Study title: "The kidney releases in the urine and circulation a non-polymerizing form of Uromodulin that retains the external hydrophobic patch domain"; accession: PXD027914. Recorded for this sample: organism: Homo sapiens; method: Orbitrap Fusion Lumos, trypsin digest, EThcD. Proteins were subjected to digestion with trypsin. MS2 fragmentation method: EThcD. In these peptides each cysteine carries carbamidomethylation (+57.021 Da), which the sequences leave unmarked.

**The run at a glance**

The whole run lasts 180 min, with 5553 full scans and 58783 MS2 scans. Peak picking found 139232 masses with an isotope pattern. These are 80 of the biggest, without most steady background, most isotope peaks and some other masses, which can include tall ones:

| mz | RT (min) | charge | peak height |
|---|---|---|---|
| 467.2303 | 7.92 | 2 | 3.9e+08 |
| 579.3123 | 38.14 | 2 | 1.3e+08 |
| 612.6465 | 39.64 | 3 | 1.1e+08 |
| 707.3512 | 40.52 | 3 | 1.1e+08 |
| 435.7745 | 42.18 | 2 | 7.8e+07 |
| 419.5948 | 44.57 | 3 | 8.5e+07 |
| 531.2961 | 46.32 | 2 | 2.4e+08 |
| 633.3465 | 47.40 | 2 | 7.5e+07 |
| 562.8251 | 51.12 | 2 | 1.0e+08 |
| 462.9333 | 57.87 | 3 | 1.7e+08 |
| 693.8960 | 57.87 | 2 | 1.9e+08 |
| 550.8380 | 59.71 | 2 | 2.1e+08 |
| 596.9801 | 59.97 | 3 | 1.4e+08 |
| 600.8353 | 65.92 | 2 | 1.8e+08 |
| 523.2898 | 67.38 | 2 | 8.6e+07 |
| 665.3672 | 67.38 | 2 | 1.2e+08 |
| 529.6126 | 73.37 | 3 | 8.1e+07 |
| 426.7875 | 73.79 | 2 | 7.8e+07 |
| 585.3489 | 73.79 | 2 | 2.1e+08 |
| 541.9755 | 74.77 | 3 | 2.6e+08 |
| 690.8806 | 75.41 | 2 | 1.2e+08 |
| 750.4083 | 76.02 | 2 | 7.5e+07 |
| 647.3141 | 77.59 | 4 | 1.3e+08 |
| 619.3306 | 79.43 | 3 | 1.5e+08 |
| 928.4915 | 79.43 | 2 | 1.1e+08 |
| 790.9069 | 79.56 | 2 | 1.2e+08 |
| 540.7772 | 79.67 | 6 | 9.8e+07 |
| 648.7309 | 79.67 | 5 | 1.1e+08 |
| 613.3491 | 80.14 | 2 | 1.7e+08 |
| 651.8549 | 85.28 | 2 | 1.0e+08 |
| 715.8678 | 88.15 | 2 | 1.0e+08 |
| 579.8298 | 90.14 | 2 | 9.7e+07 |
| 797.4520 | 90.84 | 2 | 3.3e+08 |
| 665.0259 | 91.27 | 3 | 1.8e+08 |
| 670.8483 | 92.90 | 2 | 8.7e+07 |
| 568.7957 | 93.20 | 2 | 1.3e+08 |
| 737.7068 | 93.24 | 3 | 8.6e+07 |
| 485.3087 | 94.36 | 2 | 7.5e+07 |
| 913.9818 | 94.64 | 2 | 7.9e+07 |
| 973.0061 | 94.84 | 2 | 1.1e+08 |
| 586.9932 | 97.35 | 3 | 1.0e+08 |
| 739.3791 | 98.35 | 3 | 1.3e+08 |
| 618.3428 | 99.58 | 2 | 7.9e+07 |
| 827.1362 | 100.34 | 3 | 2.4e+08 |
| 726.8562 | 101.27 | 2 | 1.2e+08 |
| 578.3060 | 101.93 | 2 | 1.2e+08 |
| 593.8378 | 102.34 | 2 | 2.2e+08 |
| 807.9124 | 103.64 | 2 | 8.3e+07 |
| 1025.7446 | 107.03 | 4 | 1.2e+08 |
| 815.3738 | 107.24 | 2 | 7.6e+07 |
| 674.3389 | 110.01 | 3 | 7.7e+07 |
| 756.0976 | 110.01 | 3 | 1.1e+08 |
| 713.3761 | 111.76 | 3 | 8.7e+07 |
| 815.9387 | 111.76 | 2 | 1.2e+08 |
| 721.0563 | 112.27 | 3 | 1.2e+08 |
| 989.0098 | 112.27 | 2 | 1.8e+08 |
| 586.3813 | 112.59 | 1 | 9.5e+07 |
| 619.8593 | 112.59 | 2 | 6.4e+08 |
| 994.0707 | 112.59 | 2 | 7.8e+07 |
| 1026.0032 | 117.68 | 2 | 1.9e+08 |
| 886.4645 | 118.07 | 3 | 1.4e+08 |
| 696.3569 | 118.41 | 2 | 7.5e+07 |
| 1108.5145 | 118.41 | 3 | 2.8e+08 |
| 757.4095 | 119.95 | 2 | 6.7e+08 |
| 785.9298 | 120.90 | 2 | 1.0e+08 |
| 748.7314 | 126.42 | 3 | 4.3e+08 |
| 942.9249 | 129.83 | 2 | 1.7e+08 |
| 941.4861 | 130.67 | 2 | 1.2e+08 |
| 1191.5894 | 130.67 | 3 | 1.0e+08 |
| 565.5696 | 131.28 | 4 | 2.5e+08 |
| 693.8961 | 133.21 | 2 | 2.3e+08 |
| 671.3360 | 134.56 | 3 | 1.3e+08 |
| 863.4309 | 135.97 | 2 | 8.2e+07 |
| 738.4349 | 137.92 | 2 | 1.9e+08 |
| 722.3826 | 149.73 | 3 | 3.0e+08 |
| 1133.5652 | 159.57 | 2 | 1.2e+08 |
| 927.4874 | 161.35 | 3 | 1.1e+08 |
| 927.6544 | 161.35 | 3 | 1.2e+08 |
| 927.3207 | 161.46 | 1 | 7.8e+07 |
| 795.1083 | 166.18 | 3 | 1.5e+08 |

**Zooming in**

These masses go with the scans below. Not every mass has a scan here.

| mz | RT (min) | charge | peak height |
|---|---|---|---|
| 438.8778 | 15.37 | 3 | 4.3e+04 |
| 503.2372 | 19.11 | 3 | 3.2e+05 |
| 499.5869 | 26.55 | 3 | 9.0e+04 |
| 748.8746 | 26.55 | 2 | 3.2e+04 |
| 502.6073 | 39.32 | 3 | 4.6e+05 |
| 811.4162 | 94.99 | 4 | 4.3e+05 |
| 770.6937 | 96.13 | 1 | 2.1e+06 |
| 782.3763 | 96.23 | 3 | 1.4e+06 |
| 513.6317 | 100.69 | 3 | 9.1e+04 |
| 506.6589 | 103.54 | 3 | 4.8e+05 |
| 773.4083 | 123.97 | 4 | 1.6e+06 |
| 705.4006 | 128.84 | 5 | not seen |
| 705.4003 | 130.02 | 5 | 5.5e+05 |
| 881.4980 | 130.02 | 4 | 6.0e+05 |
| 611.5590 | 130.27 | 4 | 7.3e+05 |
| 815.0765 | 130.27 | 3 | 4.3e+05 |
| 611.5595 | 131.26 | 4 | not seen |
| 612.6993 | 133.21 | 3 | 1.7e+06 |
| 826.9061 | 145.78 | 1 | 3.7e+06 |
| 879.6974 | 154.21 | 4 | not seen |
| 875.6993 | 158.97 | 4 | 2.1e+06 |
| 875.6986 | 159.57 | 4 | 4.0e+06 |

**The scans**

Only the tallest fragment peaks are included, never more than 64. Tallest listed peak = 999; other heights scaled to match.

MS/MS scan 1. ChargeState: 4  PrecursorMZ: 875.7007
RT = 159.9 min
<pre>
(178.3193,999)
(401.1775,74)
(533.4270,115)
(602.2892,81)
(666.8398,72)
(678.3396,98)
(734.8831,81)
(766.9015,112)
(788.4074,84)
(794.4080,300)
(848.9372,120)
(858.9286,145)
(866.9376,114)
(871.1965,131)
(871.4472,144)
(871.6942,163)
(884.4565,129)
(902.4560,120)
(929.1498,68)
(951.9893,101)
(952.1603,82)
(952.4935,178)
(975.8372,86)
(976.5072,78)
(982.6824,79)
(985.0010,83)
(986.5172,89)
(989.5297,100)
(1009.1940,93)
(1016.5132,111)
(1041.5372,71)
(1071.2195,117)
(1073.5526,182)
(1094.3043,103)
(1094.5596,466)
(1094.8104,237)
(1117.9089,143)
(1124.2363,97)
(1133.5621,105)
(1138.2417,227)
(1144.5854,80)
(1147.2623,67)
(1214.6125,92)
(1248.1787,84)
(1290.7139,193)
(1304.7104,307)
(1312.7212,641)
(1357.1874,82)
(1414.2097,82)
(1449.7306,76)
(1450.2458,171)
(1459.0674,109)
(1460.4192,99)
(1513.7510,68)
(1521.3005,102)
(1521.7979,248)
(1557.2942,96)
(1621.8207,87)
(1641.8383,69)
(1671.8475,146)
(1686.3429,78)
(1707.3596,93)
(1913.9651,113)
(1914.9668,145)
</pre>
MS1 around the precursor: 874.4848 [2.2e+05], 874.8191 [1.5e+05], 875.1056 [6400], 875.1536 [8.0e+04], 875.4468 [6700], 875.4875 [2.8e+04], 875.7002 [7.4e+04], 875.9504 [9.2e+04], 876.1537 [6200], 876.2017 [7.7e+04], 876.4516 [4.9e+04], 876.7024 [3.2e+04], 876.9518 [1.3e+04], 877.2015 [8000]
Putative IDs:
* AMAAIQANREDLALEVAEAISTLTNERDVEQK, probability 99%
Annotated peaks:
401.1775,internal-RED
602.2892,z5
666.8398,y11++
678.3396,b13++
734.8831,b14++
766.9015,y13++
788.4074,c8
794.4080,z14++
848.9372,b16++
858.9286,z15++
866.9376,y15++
871.1965,prec-H2O++++
871.4472,prec-NH3++++
871.6942,prec-NH3++++ 13C
884.4565,b17++
902.4560,y16++
951.9893,y17++
952.4935,y17++ 13C
1016.5132,y18++
1073.5526,c10
1094.5596,z30+++
1124.2363,c31+++
1138.2417,z31+++
1214.6125,z22++
1357.1874,z24++
1414.2097,z25++
1449.7306,z26++
1450.2458,c27++
1513.7510,z27++
1557.2942,c29++
1621.8207,c30++
1913.9651,c18
1914.9668,c18 13C

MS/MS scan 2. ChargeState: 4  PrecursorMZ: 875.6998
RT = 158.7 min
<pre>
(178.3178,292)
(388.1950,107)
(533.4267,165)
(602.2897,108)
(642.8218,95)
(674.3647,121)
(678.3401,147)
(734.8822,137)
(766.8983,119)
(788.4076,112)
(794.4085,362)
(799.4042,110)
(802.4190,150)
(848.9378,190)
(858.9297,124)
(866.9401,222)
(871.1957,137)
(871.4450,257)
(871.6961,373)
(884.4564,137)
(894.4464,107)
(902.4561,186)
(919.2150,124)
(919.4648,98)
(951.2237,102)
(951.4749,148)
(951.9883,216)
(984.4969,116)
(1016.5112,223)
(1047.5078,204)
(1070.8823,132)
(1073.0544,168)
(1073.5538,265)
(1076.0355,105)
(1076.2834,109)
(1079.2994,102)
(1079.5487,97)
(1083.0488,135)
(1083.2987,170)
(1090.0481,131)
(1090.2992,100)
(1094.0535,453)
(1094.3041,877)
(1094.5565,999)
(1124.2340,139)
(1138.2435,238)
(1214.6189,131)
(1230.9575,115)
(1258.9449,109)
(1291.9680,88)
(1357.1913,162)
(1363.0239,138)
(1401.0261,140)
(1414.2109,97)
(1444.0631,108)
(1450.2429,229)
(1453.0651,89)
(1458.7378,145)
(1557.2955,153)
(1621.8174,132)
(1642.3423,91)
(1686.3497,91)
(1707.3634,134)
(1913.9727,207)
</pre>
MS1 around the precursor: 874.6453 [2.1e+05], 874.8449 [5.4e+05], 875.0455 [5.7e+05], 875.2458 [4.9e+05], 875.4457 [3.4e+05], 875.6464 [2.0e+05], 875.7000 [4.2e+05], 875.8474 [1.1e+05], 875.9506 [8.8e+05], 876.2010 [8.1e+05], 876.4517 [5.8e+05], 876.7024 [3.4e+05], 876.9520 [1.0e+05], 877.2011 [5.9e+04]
The same precursor as scan 1. Shared peaks include that scan's z5, z14++, z15++, z22++, z24++, z25++, z30+++ and z31+++.
Putative IDs:
* AMAAIQANREDLALEVAEAISTLTNERDVEQK, probability 99%
Annotated peaks:
388.1950,z3
602.2897,z5
642.8218,b12++
674.3647,c7
678.3401,b13++
734.8822,b14++
766.8983,y13++
788.4076,c8
794.4085,z14++
799.4042,b15++
802.4190,y14++
848.9378,b16++
858.9297,z15++
866.9401,y15++
871.1957,prec-H2O++++
871.4450,prec-NH3++++
871.6961,prec-NH3++++ 13C
884.4564,b17++
894.4464,z16++
902.4561,y16++
951.9883,y17++
984.4969,b19++
1016.5112,y18++
1070.8823,z29+++
1073.0544,y19++
1073.5538,c10
1076.0355,b21-NH3++
1094.5565,z30+++
1124.2340,c31+++
1138.2435,z31+++
1214.6189,z22++
1357.1913,z24++
1414.2109,z25++
1450.2429,c27++
1557.2955,c29++
1621.8174,c30++
1913.9727,c18

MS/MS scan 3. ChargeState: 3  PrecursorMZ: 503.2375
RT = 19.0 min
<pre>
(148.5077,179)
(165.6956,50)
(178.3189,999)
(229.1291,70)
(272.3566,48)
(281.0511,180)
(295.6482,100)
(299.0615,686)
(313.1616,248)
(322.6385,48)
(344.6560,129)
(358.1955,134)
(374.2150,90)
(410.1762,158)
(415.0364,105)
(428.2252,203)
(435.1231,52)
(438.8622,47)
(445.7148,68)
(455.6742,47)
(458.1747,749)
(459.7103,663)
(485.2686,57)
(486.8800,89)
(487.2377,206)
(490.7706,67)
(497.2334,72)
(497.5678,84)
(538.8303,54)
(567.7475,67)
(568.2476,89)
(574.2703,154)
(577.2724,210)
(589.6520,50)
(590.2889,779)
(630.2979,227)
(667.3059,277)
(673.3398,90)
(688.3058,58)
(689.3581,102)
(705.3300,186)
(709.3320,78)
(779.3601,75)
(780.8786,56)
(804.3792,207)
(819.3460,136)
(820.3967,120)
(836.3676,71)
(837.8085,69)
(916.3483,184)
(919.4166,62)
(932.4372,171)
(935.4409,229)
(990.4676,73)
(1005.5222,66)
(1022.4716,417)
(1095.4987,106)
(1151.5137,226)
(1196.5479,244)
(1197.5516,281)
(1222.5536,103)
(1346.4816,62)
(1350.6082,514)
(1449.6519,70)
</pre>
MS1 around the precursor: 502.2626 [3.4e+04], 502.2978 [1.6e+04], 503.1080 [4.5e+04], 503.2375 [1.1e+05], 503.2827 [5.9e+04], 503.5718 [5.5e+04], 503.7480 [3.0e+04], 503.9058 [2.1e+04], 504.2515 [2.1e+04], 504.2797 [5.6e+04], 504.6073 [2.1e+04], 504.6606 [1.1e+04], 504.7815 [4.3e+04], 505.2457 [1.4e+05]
Putative IDs:
* TGHTYQMVSEAQR, probability 99%
Annotated peaks:
295.6482,y5++
313.1616,c3
344.6560,b6++
358.1955,z3
374.2150,y3
410.1762,b7++
459.7103,b8++
487.2377,z4
497.2334,prec-H2O+++
497.5678,prec-H2O+++ 13C
567.7475,b10++
568.2476,b10++ 13C
574.2703,z5
577.2724,c5
590.2889,y5
673.3398,z6
688.3058,b6
689.3581,y6
705.3300,c6
804.3792,z7
819.3460,b7
820.3967,y7
836.3676,c7
932.4372,z8
935.4409,c8
1022.4716,c9
1095.4987,z9
1151.5137,c10
1196.5479,z10
1197.5516,z10+H
1222.5536,c11
1350.6082,c12

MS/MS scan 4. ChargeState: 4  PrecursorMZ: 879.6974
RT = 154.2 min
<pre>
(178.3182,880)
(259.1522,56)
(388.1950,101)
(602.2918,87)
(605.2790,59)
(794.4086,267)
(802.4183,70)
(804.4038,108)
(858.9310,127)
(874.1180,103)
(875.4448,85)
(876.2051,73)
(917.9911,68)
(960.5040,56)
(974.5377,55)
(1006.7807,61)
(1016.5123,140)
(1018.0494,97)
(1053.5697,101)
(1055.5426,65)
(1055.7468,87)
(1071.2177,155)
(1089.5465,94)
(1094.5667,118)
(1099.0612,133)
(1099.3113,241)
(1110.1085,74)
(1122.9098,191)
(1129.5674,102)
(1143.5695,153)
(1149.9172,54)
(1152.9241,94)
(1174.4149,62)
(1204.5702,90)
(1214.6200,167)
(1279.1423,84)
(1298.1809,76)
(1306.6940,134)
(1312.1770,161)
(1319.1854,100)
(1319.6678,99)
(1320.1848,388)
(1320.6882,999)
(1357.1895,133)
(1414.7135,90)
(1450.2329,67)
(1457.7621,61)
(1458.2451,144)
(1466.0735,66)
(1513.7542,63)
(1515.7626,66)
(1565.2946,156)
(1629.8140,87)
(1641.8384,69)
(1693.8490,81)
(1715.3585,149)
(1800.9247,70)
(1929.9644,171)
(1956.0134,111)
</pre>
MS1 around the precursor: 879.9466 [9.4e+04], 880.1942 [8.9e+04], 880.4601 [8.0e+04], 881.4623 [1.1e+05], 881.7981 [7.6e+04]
Compared with scan 1, the neutral mass is about 15.99 Da heavier. Shared peaks include that scan's y18++, z14++, z15++, z22++, z24++, z27++ and z30+++. Shifted by that mass, divided by the ion's charge: scan 1's c8 to 804.4038, c10 to 1089.5465, c18 to 1929.9644, c27++ to 1458.2451, c29++ to 1565.2946.
Putative IDs:
* AM(ox)AAIQANREDLALEVAEAISTLTNERDVEQK, probability 99%
Annotated peaks:
259.1522,z2
388.1950,z3
602.2918,b6
794.4086,z14++
802.4183,y14++
804.4038,c8
858.9310,z15++
875.4448,prec-NH3++++
960.5040,c9
1016.5123,y18++
1089.5465,c10
1094.5667,z30+++
1129.5674,c31+++
1143.5695,z31+++
1204.5702,c11
1214.6200,z22++
1279.1423,z23++
1357.1895,z24++
1458.2451,c27++
1513.7542,z27++
1515.7626,c28++
1565.2946,c29++
1629.8140,c30++
1693.8490,c31++
1800.9247,c17
1929.9644,c18

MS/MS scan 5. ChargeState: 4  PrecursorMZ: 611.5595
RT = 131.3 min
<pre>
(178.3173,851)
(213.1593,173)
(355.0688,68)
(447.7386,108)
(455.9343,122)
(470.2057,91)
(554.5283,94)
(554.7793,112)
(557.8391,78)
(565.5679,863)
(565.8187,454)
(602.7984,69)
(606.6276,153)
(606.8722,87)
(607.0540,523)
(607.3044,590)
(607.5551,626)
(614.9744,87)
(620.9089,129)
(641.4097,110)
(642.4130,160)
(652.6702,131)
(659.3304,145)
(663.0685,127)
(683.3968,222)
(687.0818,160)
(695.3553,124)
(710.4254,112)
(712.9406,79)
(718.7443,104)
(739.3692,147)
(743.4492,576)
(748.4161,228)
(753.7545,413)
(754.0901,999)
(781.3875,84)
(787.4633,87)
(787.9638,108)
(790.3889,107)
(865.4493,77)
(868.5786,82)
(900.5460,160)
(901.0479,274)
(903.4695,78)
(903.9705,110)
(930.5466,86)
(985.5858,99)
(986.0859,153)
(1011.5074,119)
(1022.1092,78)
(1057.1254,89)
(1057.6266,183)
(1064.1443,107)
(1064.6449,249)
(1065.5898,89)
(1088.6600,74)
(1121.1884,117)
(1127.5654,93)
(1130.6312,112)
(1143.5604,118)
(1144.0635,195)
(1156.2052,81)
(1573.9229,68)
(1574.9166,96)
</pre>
Putative IDs:
* EVMGAIAHFPGTVDHILSEYTR, probability 90%
Annotated peaks:
470.2057,b5-H2O
554.5283,y20++++
554.7793,y20++++ 13C
607.0540,prec-H2O++++
607.3044,prec-NH3++++
607.5551,prec-NH3++++ 13C
614.9744,y16+++
652.6702,y17+++
659.3304,z11++
695.3553,y19+++
790.3889,c15++
865.4493,z7
903.4695,c17++
903.9705,c17++ 13C
1011.5074,c19++
1127.5654,c11
1143.5604,c21++
1144.0635,c21++ 13C

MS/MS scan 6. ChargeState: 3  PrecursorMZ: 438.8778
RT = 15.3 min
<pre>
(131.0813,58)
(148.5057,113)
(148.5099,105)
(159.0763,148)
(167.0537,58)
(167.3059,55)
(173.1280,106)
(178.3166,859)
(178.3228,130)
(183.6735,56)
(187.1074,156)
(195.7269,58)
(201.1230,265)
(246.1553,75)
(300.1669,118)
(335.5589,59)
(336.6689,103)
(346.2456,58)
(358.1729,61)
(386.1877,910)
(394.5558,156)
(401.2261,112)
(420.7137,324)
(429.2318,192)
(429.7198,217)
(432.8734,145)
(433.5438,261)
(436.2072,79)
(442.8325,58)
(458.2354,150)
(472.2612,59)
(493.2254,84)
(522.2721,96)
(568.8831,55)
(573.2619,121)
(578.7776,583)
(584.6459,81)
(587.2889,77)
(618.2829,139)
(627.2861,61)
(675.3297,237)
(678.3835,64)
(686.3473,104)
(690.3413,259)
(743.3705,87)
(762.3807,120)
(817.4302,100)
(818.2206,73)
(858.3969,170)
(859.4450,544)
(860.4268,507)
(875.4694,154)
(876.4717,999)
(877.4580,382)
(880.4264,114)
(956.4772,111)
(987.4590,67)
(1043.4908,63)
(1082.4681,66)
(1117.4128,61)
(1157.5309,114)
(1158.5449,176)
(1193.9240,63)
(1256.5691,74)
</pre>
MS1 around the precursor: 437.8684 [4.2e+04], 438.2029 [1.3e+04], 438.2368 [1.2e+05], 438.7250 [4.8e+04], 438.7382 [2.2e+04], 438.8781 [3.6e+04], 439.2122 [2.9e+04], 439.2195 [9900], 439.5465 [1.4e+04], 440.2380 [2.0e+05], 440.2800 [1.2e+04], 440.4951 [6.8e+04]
Putative IDs:
* GTPGQDLHGYNR, probability 99%
Annotated peaks:
131.0813,a2
159.0763,b2
386.1877,y10+++
432.8734,prec-H2O+++
436.2072,z3
458.2354,c5
493.2254,z4
573.2619,c6
578.7776,y10++
686.3473,c7
743.3705,z6
858.3969,z7
880.4264,c9
987.4590,z8+H
1043.4908,c10
1157.5309,c11

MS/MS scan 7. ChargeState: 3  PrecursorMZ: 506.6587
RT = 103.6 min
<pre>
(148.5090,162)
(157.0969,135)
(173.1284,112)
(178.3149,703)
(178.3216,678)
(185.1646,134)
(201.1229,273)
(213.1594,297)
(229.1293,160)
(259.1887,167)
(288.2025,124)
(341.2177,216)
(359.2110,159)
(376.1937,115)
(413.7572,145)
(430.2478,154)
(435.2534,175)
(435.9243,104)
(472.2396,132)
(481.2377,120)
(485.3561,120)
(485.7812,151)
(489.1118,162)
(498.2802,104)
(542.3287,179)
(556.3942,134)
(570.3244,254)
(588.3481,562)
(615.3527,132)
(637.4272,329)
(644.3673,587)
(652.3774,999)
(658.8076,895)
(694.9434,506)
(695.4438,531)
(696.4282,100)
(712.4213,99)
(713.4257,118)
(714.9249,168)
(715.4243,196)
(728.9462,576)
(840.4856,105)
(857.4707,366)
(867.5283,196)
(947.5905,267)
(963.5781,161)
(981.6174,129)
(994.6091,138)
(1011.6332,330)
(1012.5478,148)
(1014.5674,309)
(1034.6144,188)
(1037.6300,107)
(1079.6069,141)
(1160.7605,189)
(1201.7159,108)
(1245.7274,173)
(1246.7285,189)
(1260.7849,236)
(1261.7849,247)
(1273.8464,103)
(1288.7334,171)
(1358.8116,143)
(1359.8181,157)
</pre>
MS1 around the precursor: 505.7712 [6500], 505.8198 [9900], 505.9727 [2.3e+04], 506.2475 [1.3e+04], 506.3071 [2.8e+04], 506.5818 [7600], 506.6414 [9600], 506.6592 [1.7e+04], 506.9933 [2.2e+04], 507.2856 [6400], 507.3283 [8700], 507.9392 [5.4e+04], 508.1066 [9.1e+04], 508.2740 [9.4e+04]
Putative IDs:
* MPLAVLHALALIKK, probability 60%
* MPLAVIHALALIKK, probability 20%
* MPIAVLHALALIKK, probability 20%
The sequence fits with Ile and with Leu.
Annotated peaks for the first candidate:
259.1887,z2
359.2110,c3
430.2478,c4
485.3561,z4
556.3942,z5
637.4272,z12++
694.9434,c13++
695.4438,c13++ 13C
963.5781,c9
1034.6144,c10
1160.7605,z11
1260.7849,c12
1261.7849,c12 13C
1273.8464,z12

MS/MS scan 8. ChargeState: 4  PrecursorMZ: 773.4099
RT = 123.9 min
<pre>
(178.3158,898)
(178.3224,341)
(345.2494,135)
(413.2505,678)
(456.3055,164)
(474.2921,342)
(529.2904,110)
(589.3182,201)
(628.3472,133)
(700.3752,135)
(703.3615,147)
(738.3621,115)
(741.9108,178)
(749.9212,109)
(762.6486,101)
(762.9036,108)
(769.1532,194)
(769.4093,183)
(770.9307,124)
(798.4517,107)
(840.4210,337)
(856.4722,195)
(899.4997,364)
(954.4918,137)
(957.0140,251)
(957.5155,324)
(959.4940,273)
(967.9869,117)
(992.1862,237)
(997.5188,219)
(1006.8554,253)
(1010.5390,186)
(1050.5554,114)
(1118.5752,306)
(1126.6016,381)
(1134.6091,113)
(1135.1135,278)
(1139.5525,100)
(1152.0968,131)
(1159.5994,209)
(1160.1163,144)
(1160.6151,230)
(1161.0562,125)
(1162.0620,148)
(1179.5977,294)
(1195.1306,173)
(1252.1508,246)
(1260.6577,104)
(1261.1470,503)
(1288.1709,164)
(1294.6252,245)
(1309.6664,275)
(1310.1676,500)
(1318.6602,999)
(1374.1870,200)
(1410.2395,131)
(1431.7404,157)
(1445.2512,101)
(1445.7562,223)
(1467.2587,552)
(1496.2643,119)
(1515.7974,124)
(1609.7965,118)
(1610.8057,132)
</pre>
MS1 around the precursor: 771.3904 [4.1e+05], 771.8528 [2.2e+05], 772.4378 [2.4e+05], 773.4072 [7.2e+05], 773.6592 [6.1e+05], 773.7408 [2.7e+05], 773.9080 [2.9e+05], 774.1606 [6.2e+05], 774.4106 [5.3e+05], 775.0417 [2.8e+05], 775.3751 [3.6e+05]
Putative IDs:
* TLIEDNHIPEDTTIQVLTQGREDLIAR, probability 99%
Annotated peaks:
345.2494,c3
456.3055,z4
474.2921,c4
529.2904,y9++
589.3182,c5
628.3472,z11++
700.3752,z6
703.3615,c6
741.9108,z13++
749.9212,y13++
769.1532,prec-NH3++++
769.4093,prec-NH3++++ 13C
798.4517,z14++
840.4210,c7
856.4722,z7
899.4997,z16++
957.0140,z17++
957.5155,z17++ 13C
959.4940,y25+++
1050.5554,c9
1118.5752,c20++
1126.6016,z20++
1134.6091,y20++
1135.1135,y20++ 13C
1179.5977,c10
1195.1306,z21++
1252.1508,z22++
1261.1470,c22++
1294.6252,c11
1309.6664,z23++
1310.1676,z23++ 13C
1318.6602,c23++
1374.1870,z24++
1431.7404,c25++
1467.2587,c26++
1609.7965,c14
1610.8057,c14 13C

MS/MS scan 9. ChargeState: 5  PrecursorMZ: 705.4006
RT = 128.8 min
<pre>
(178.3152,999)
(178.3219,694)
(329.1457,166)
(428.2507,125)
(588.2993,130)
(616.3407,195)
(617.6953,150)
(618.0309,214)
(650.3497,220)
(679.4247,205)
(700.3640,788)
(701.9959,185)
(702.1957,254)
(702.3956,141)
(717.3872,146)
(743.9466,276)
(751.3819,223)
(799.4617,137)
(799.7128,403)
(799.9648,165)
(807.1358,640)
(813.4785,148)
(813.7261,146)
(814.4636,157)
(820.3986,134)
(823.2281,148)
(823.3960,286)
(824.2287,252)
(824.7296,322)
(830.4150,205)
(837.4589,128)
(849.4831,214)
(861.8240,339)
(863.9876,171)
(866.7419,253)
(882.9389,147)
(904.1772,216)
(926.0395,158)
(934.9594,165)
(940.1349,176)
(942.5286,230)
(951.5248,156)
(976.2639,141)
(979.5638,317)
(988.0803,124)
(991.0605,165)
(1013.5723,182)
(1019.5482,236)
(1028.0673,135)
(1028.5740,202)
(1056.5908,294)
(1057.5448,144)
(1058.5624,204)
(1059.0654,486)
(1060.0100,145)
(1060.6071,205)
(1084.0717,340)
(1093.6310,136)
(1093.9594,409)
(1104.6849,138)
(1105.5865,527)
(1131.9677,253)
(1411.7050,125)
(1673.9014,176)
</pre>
Putative IDs:
* NDVLELIQYKPITEQVHERPLLVVPPQINK, probability 90%
Annotated peaks:
329.1457,b3
588.2993,c5
617.6953,z16+++
618.0309,z16+++ 13C
679.4247,z12++
701.9959,prec-NH3^5
702.1957,prec-NH3^5 13C
702.3956,prec-NH3^5 13C2
743.9466,z13++
807.1358,z21+++
814.4636,c7
837.4589,c14++
904.1772,z23+++
926.0395,z16++
942.5286,c8
979.5638,z25+++
1013.5723,c26+++
1019.5482,c17++
1084.0717,c18++
1093.9594,c28+++
1104.6849,z10
1105.5865,c9
1131.9677,c29+++
1673.9014,c14

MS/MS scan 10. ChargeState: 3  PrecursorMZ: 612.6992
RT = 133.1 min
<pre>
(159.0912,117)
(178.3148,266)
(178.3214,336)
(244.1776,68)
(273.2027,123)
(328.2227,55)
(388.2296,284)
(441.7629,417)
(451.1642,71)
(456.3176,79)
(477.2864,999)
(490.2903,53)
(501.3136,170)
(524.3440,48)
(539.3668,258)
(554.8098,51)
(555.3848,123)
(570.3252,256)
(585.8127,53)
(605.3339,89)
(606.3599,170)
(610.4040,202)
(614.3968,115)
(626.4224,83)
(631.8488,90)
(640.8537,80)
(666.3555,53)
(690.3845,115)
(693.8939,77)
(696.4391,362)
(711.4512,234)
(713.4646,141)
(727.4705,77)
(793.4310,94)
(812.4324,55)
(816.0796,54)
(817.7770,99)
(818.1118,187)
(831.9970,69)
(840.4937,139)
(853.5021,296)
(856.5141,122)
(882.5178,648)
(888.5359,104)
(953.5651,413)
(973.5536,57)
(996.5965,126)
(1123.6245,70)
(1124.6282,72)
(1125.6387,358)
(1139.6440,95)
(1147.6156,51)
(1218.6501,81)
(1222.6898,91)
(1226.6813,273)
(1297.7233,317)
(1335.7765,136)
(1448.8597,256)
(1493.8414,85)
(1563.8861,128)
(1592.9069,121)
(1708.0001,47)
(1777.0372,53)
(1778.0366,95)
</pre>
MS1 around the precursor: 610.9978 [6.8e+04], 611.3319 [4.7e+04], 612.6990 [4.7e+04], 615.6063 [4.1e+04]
Putative IDs: no reliable match
Some peaks fit a peptide that may have been co-isolated: RVDLLVWPETAVPVLK/3 at m/z 612.36, with y4 456.3176, y5 555.3848, y6 626.4224, b6 696.4391, y7 727.4705, y8 856.5141, b7 882.5178, y9 953.5651, y10 1139.6440

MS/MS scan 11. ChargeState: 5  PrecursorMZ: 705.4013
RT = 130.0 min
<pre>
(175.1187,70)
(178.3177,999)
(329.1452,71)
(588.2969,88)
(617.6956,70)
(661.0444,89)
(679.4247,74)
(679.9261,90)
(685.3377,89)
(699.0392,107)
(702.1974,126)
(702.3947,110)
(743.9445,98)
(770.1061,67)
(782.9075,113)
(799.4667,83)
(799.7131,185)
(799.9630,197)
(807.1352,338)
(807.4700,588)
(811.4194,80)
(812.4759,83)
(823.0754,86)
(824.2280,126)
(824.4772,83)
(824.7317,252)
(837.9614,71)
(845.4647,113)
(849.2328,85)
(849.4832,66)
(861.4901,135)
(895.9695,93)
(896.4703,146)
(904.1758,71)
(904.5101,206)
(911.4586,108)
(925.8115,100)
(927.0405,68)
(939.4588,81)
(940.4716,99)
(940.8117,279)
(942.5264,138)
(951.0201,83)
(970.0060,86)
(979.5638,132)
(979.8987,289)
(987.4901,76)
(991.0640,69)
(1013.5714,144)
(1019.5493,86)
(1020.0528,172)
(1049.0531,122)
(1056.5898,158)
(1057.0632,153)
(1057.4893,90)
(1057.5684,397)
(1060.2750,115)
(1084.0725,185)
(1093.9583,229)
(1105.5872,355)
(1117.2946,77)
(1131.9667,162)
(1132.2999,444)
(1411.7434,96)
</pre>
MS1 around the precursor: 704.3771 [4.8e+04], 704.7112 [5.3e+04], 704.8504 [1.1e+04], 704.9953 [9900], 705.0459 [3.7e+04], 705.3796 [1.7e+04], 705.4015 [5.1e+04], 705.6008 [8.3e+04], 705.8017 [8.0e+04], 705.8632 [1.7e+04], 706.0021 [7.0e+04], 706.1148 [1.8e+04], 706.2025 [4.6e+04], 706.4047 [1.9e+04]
Same precursor as scan 9. Recurring here: that scan's c28+++, c29+++, z12++, z13++, z16+++, z21+++, z23+++ and z25+++.
Putative IDs:
* NDVLELIQYKPITEQVHERPLLVVPPQINK, probability 90%
Annotated peaks:
329.1452,b3
588.2969,c5
617.6956,z16+++
679.4247,z12++
679.9261,z12++ 13C
743.9445,z13++
807.1352,z21+++
807.4700,z21+++ 13C
812.4759,z14++
861.4901,z22+++
904.1758,z23+++
904.5101,z23+++ 13C
942.5264,c8
951.0201,c16++
979.5638,z25+++
979.8987,z25+++ 13C
1013.5714,c26+++
1019.5493,c17++
1020.0528,c17++ 13C
1060.2750,z27+++
1084.0725,c18++
1093.9583,c28+++
1105.5872,c9
1131.9667,c29+++
1132.2999,c29+++ 13C

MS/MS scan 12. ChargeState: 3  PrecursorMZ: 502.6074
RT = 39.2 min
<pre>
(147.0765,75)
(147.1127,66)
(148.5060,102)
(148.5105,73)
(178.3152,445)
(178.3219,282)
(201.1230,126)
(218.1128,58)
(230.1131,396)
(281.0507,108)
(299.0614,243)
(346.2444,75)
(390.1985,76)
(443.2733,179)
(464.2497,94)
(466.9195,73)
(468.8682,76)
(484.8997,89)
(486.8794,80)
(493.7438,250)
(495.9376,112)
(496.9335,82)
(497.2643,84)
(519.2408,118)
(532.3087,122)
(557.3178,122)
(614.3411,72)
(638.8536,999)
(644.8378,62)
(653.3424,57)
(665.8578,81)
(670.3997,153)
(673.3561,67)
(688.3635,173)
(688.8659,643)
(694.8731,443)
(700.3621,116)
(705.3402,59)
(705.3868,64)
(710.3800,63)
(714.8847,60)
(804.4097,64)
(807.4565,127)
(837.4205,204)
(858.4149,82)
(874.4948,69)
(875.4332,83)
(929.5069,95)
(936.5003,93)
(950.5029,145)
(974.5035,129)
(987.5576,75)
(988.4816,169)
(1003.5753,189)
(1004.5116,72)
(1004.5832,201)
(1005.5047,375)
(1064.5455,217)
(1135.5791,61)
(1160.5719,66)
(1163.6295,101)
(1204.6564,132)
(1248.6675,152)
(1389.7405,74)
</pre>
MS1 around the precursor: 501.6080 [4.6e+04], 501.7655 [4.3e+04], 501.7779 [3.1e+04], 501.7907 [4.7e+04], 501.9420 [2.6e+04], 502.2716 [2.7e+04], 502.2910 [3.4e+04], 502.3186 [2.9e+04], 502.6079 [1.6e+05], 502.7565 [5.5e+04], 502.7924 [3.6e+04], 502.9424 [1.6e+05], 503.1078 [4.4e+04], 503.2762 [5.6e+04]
Putative IDs:
* TQPNIEHLNAIQK, probability 99%
Annotated peaks:
147.1127,y1
230.1131,b2
443.2733,z4
496.9335,prec-NH3+++
497.2643,prec-NH3+++ 13C
557.3178,z5
638.8536,y11++
670.3997,z6
688.8659,c12++
694.8731,z12++
700.3621,c6
807.4565,z7
837.4205,c7
936.5003,z8
950.5029,c8
1064.5455,c9
1135.5791,c10
1163.6295,z10
1248.6675,c11
1389.7405,z12+H

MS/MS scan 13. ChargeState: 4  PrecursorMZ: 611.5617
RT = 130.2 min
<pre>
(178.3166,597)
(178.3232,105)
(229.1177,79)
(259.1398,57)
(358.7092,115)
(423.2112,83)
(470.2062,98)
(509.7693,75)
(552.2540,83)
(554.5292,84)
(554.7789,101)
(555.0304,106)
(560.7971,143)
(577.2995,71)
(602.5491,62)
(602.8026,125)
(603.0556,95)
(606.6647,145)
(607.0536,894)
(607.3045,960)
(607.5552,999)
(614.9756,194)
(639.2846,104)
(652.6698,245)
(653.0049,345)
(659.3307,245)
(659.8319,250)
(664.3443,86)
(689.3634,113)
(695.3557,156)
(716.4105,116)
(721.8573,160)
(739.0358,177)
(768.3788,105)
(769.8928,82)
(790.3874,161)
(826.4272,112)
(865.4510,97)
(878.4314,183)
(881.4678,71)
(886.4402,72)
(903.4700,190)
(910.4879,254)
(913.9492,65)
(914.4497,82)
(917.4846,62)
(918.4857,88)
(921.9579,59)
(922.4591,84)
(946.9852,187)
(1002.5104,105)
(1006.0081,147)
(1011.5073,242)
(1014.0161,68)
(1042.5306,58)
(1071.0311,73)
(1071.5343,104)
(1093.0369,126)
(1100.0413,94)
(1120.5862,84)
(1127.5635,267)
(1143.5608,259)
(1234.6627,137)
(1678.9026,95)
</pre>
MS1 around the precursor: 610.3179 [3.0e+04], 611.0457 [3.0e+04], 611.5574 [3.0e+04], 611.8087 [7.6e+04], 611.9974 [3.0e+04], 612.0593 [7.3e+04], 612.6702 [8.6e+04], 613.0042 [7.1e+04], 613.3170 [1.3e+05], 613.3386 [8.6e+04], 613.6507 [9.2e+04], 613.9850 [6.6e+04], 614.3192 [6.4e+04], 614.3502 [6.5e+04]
Same precursor as scan 5. Shared peaks include scan 5's c19++, c21++, y16+++, y17+++, y19+++, y20++++, z7 and z11++.
Putative IDs:
* EVMGAIAHFPGTVDHILSEYTR, probability 90%
Annotated peaks:
229.1177,b2
259.1398,y2-NH3
423.2112,z3
470.2062,b5-H2O
509.7693,y8++
552.2540,z4
554.5292,y20++++
554.7789,y20++++ 13C
555.0304,y20++++ 13C2
607.0536,prec-H2O++++
607.3045,prec-NH3++++
607.5552,prec-NH3++++ 13C
614.9756,y16+++
639.2846,z5
652.6698,y17+++
653.0049,y17+++ 13C
659.3307,z11++
659.8319,z11++ 13C
664.3443,c13++
689.3634,c7
695.3557,y19+++
721.8573,c14++
739.0358,y20+++
790.3874,c15++
826.4272,c8
865.4510,z7
878.4314,z15++
881.4678,y7
886.4402,y15++
903.4700,c17++
913.9492,z16++
914.4497,z16++ 13C
921.9579,y16++
922.4591,y16++ 13C
946.9852,c18++
1002.5104,z8
1006.0081,z18++
1011.5073,c19++
1014.0161,y18++
1042.5306,y19++
1093.0369,c20++
1100.0413,z20++
1127.5635,c11
1143.5608,c21++

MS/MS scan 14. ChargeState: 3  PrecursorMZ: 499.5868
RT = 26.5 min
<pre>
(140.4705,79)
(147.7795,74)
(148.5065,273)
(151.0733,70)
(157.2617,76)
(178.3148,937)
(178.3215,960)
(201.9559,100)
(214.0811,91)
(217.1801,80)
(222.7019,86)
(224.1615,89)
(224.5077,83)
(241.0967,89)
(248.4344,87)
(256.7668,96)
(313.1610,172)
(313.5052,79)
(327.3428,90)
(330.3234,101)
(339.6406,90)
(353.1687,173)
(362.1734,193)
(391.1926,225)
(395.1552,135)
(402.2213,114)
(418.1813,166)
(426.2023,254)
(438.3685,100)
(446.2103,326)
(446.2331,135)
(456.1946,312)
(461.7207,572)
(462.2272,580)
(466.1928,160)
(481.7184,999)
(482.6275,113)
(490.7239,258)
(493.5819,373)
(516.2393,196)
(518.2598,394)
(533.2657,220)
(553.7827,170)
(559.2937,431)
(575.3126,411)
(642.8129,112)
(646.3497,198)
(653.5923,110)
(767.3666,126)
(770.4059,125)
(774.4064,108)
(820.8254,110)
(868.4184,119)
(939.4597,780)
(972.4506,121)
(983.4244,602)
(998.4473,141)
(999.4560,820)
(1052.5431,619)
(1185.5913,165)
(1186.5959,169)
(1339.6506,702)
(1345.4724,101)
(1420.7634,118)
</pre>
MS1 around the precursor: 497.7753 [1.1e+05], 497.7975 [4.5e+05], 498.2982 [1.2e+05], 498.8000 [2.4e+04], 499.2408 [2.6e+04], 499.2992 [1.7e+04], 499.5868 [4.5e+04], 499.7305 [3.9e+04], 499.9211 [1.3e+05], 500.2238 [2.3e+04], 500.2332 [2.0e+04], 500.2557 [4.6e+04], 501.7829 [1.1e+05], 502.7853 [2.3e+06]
Putative IDs:
* HASAPTSAQALADTR, probability 99%
Annotated peaks:
313.1610,c3
353.1687,b8-H2O++
362.1734,b8++
391.1926,y3
426.2023,b9++
446.2103,z4
461.7207,b10++
462.2272,y4
493.5819,prec-H2O+++
518.2598,b11++
553.7827,b12++
559.2937,z5
575.3126,y5
646.3497,y6
774.4064,y7
868.4184,c9
939.4597,c10
1052.5431,c11
1185.5913,z12
1186.5959,z12+H
1339.6506,c14

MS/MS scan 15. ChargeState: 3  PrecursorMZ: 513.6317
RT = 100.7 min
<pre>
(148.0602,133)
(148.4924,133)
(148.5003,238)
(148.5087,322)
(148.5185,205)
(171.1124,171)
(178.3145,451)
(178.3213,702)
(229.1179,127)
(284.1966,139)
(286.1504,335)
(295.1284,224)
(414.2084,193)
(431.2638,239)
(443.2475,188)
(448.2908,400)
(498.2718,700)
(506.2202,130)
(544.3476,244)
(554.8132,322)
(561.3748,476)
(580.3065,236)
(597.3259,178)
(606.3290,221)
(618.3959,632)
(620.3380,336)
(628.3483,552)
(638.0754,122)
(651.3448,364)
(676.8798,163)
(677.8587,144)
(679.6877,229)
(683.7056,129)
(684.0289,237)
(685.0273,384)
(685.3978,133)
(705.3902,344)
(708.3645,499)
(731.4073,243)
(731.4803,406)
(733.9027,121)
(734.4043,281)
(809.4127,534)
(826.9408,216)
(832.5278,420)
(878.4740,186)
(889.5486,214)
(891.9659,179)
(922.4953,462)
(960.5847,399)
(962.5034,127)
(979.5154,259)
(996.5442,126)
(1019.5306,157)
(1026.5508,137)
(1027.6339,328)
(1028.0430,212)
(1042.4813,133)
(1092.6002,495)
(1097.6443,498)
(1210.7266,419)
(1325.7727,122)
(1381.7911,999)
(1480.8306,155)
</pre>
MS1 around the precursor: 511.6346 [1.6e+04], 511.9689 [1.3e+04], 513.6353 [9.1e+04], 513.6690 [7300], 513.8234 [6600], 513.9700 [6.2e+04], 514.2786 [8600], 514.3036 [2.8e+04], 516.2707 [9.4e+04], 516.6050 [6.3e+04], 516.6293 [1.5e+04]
Putative IDs:
* LGLFLGLTGAHINGR, probability 99%
Annotated peaks:
171.1124,b2
284.1966,b3
431.2638,b4
443.2475,z4
448.2908,c4
498.2718,y10++
544.3476,b5
554.8132,y11++
561.3748,c5
580.3065,z5
618.3959,c6
620.3380,z12++
628.3483,y12++
651.3448,z6
676.8798,z13++
705.3902,z14++
708.3645,z7
731.4803,c7
809.4127,z8
832.5278,c8
889.5486,c9
922.4953,z9
960.5847,c10
979.5154,z10
1092.6002,z11
1097.6443,c11
1210.7266,c12
1381.7911,c14

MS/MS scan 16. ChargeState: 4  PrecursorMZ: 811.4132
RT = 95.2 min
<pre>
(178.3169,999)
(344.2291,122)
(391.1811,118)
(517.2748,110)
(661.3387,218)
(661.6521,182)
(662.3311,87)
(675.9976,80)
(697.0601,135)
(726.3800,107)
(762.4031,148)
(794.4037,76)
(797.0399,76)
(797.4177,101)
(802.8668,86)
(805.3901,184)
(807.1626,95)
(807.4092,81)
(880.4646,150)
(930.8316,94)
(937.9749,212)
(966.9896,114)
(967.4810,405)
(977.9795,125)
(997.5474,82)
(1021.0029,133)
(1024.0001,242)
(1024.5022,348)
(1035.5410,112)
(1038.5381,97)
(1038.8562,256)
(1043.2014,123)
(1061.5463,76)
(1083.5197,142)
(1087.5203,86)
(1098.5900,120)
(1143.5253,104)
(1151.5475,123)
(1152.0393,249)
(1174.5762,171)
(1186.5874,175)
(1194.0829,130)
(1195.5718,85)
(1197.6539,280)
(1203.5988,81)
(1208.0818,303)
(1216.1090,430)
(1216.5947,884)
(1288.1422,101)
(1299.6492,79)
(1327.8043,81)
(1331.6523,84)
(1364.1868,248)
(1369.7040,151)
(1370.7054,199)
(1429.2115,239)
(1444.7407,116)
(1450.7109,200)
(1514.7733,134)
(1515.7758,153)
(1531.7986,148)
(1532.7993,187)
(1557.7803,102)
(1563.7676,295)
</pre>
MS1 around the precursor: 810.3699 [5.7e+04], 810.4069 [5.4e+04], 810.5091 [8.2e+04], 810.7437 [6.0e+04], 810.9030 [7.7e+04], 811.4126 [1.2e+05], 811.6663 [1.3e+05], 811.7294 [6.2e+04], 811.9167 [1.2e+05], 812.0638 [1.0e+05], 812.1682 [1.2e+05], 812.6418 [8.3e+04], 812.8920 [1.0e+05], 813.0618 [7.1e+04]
Putative IDs:
* VGLGNPNVQTTVDGDKVTVTGEVATQEEKEK, probability 90%
Annotated peaks:
344.2291,c4
517.2748,z4
662.3311,y5
807.1626,prec-NH3++++
807.4092,prec-NH3++++ 13C
880.4646,z16++
937.9749,z17++
967.4810,z27+++
997.5474,c10
1024.0001,z19++
1024.5022,z19++ 13C
1035.5410,c21++
1038.5381,c30+++
1043.2014,z30+++
1061.5463,y9
1098.5900,c11
1174.5762,z10
1197.6539,c12
1288.1422,z24++
1364.1868,c27++
1369.7040,c14
1370.7054,c14 13C
1450.7109,z27++
1563.7676,y30-NH3++

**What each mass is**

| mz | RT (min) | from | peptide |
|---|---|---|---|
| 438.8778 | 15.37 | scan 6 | GTPGQDLHGYNR |
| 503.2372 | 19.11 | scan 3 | TGHTYQMVSEAQR |
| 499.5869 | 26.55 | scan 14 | HASAPTSAQALADTR |
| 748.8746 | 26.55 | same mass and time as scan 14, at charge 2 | HASAPTSAQALADTR |
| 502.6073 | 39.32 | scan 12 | TQPNIEHLNAIQK |
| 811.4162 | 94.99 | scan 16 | VGLGNPNVQTTVDGDKVTVTGEVATQEEKEK |
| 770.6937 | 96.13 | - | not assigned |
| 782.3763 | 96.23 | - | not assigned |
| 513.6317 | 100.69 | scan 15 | LGLFLGLTGAHINGR |
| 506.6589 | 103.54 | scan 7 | MPLAVLHALALIKK (I or L uncertain) |
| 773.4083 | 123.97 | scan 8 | TLIEDNHIPEDTTIQVLTQGREDLIAR |
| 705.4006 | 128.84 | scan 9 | NDVLELIQYKPITEQVHERPLLVVPPQINK |
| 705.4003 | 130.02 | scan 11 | NDVLELIQYKPITEQVHERPLLVVPPQINK |
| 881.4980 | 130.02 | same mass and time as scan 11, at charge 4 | NDVLELIQYKPITEQVHERPLLVVPPQINK |
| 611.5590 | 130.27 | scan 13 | EVMGAIAHFPGTVDHILSEYTR |
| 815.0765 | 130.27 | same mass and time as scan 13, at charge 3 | EVMGAIAHFPGTVDHILSEYTR |
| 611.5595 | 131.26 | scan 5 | EVMGAIAHFPGTVDHILSEYTR |
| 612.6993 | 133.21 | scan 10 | not assigned |
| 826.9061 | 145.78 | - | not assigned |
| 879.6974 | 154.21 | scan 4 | AM(ox)AAIQANREDLALEVAEAISTLTNERDVEQK |
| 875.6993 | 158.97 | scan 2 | AMAAIQANREDLALEVAEAISTLTNERDVEQK |
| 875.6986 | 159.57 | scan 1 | AMAAIQANREDLALEVAEAISTLTNERDVEQK |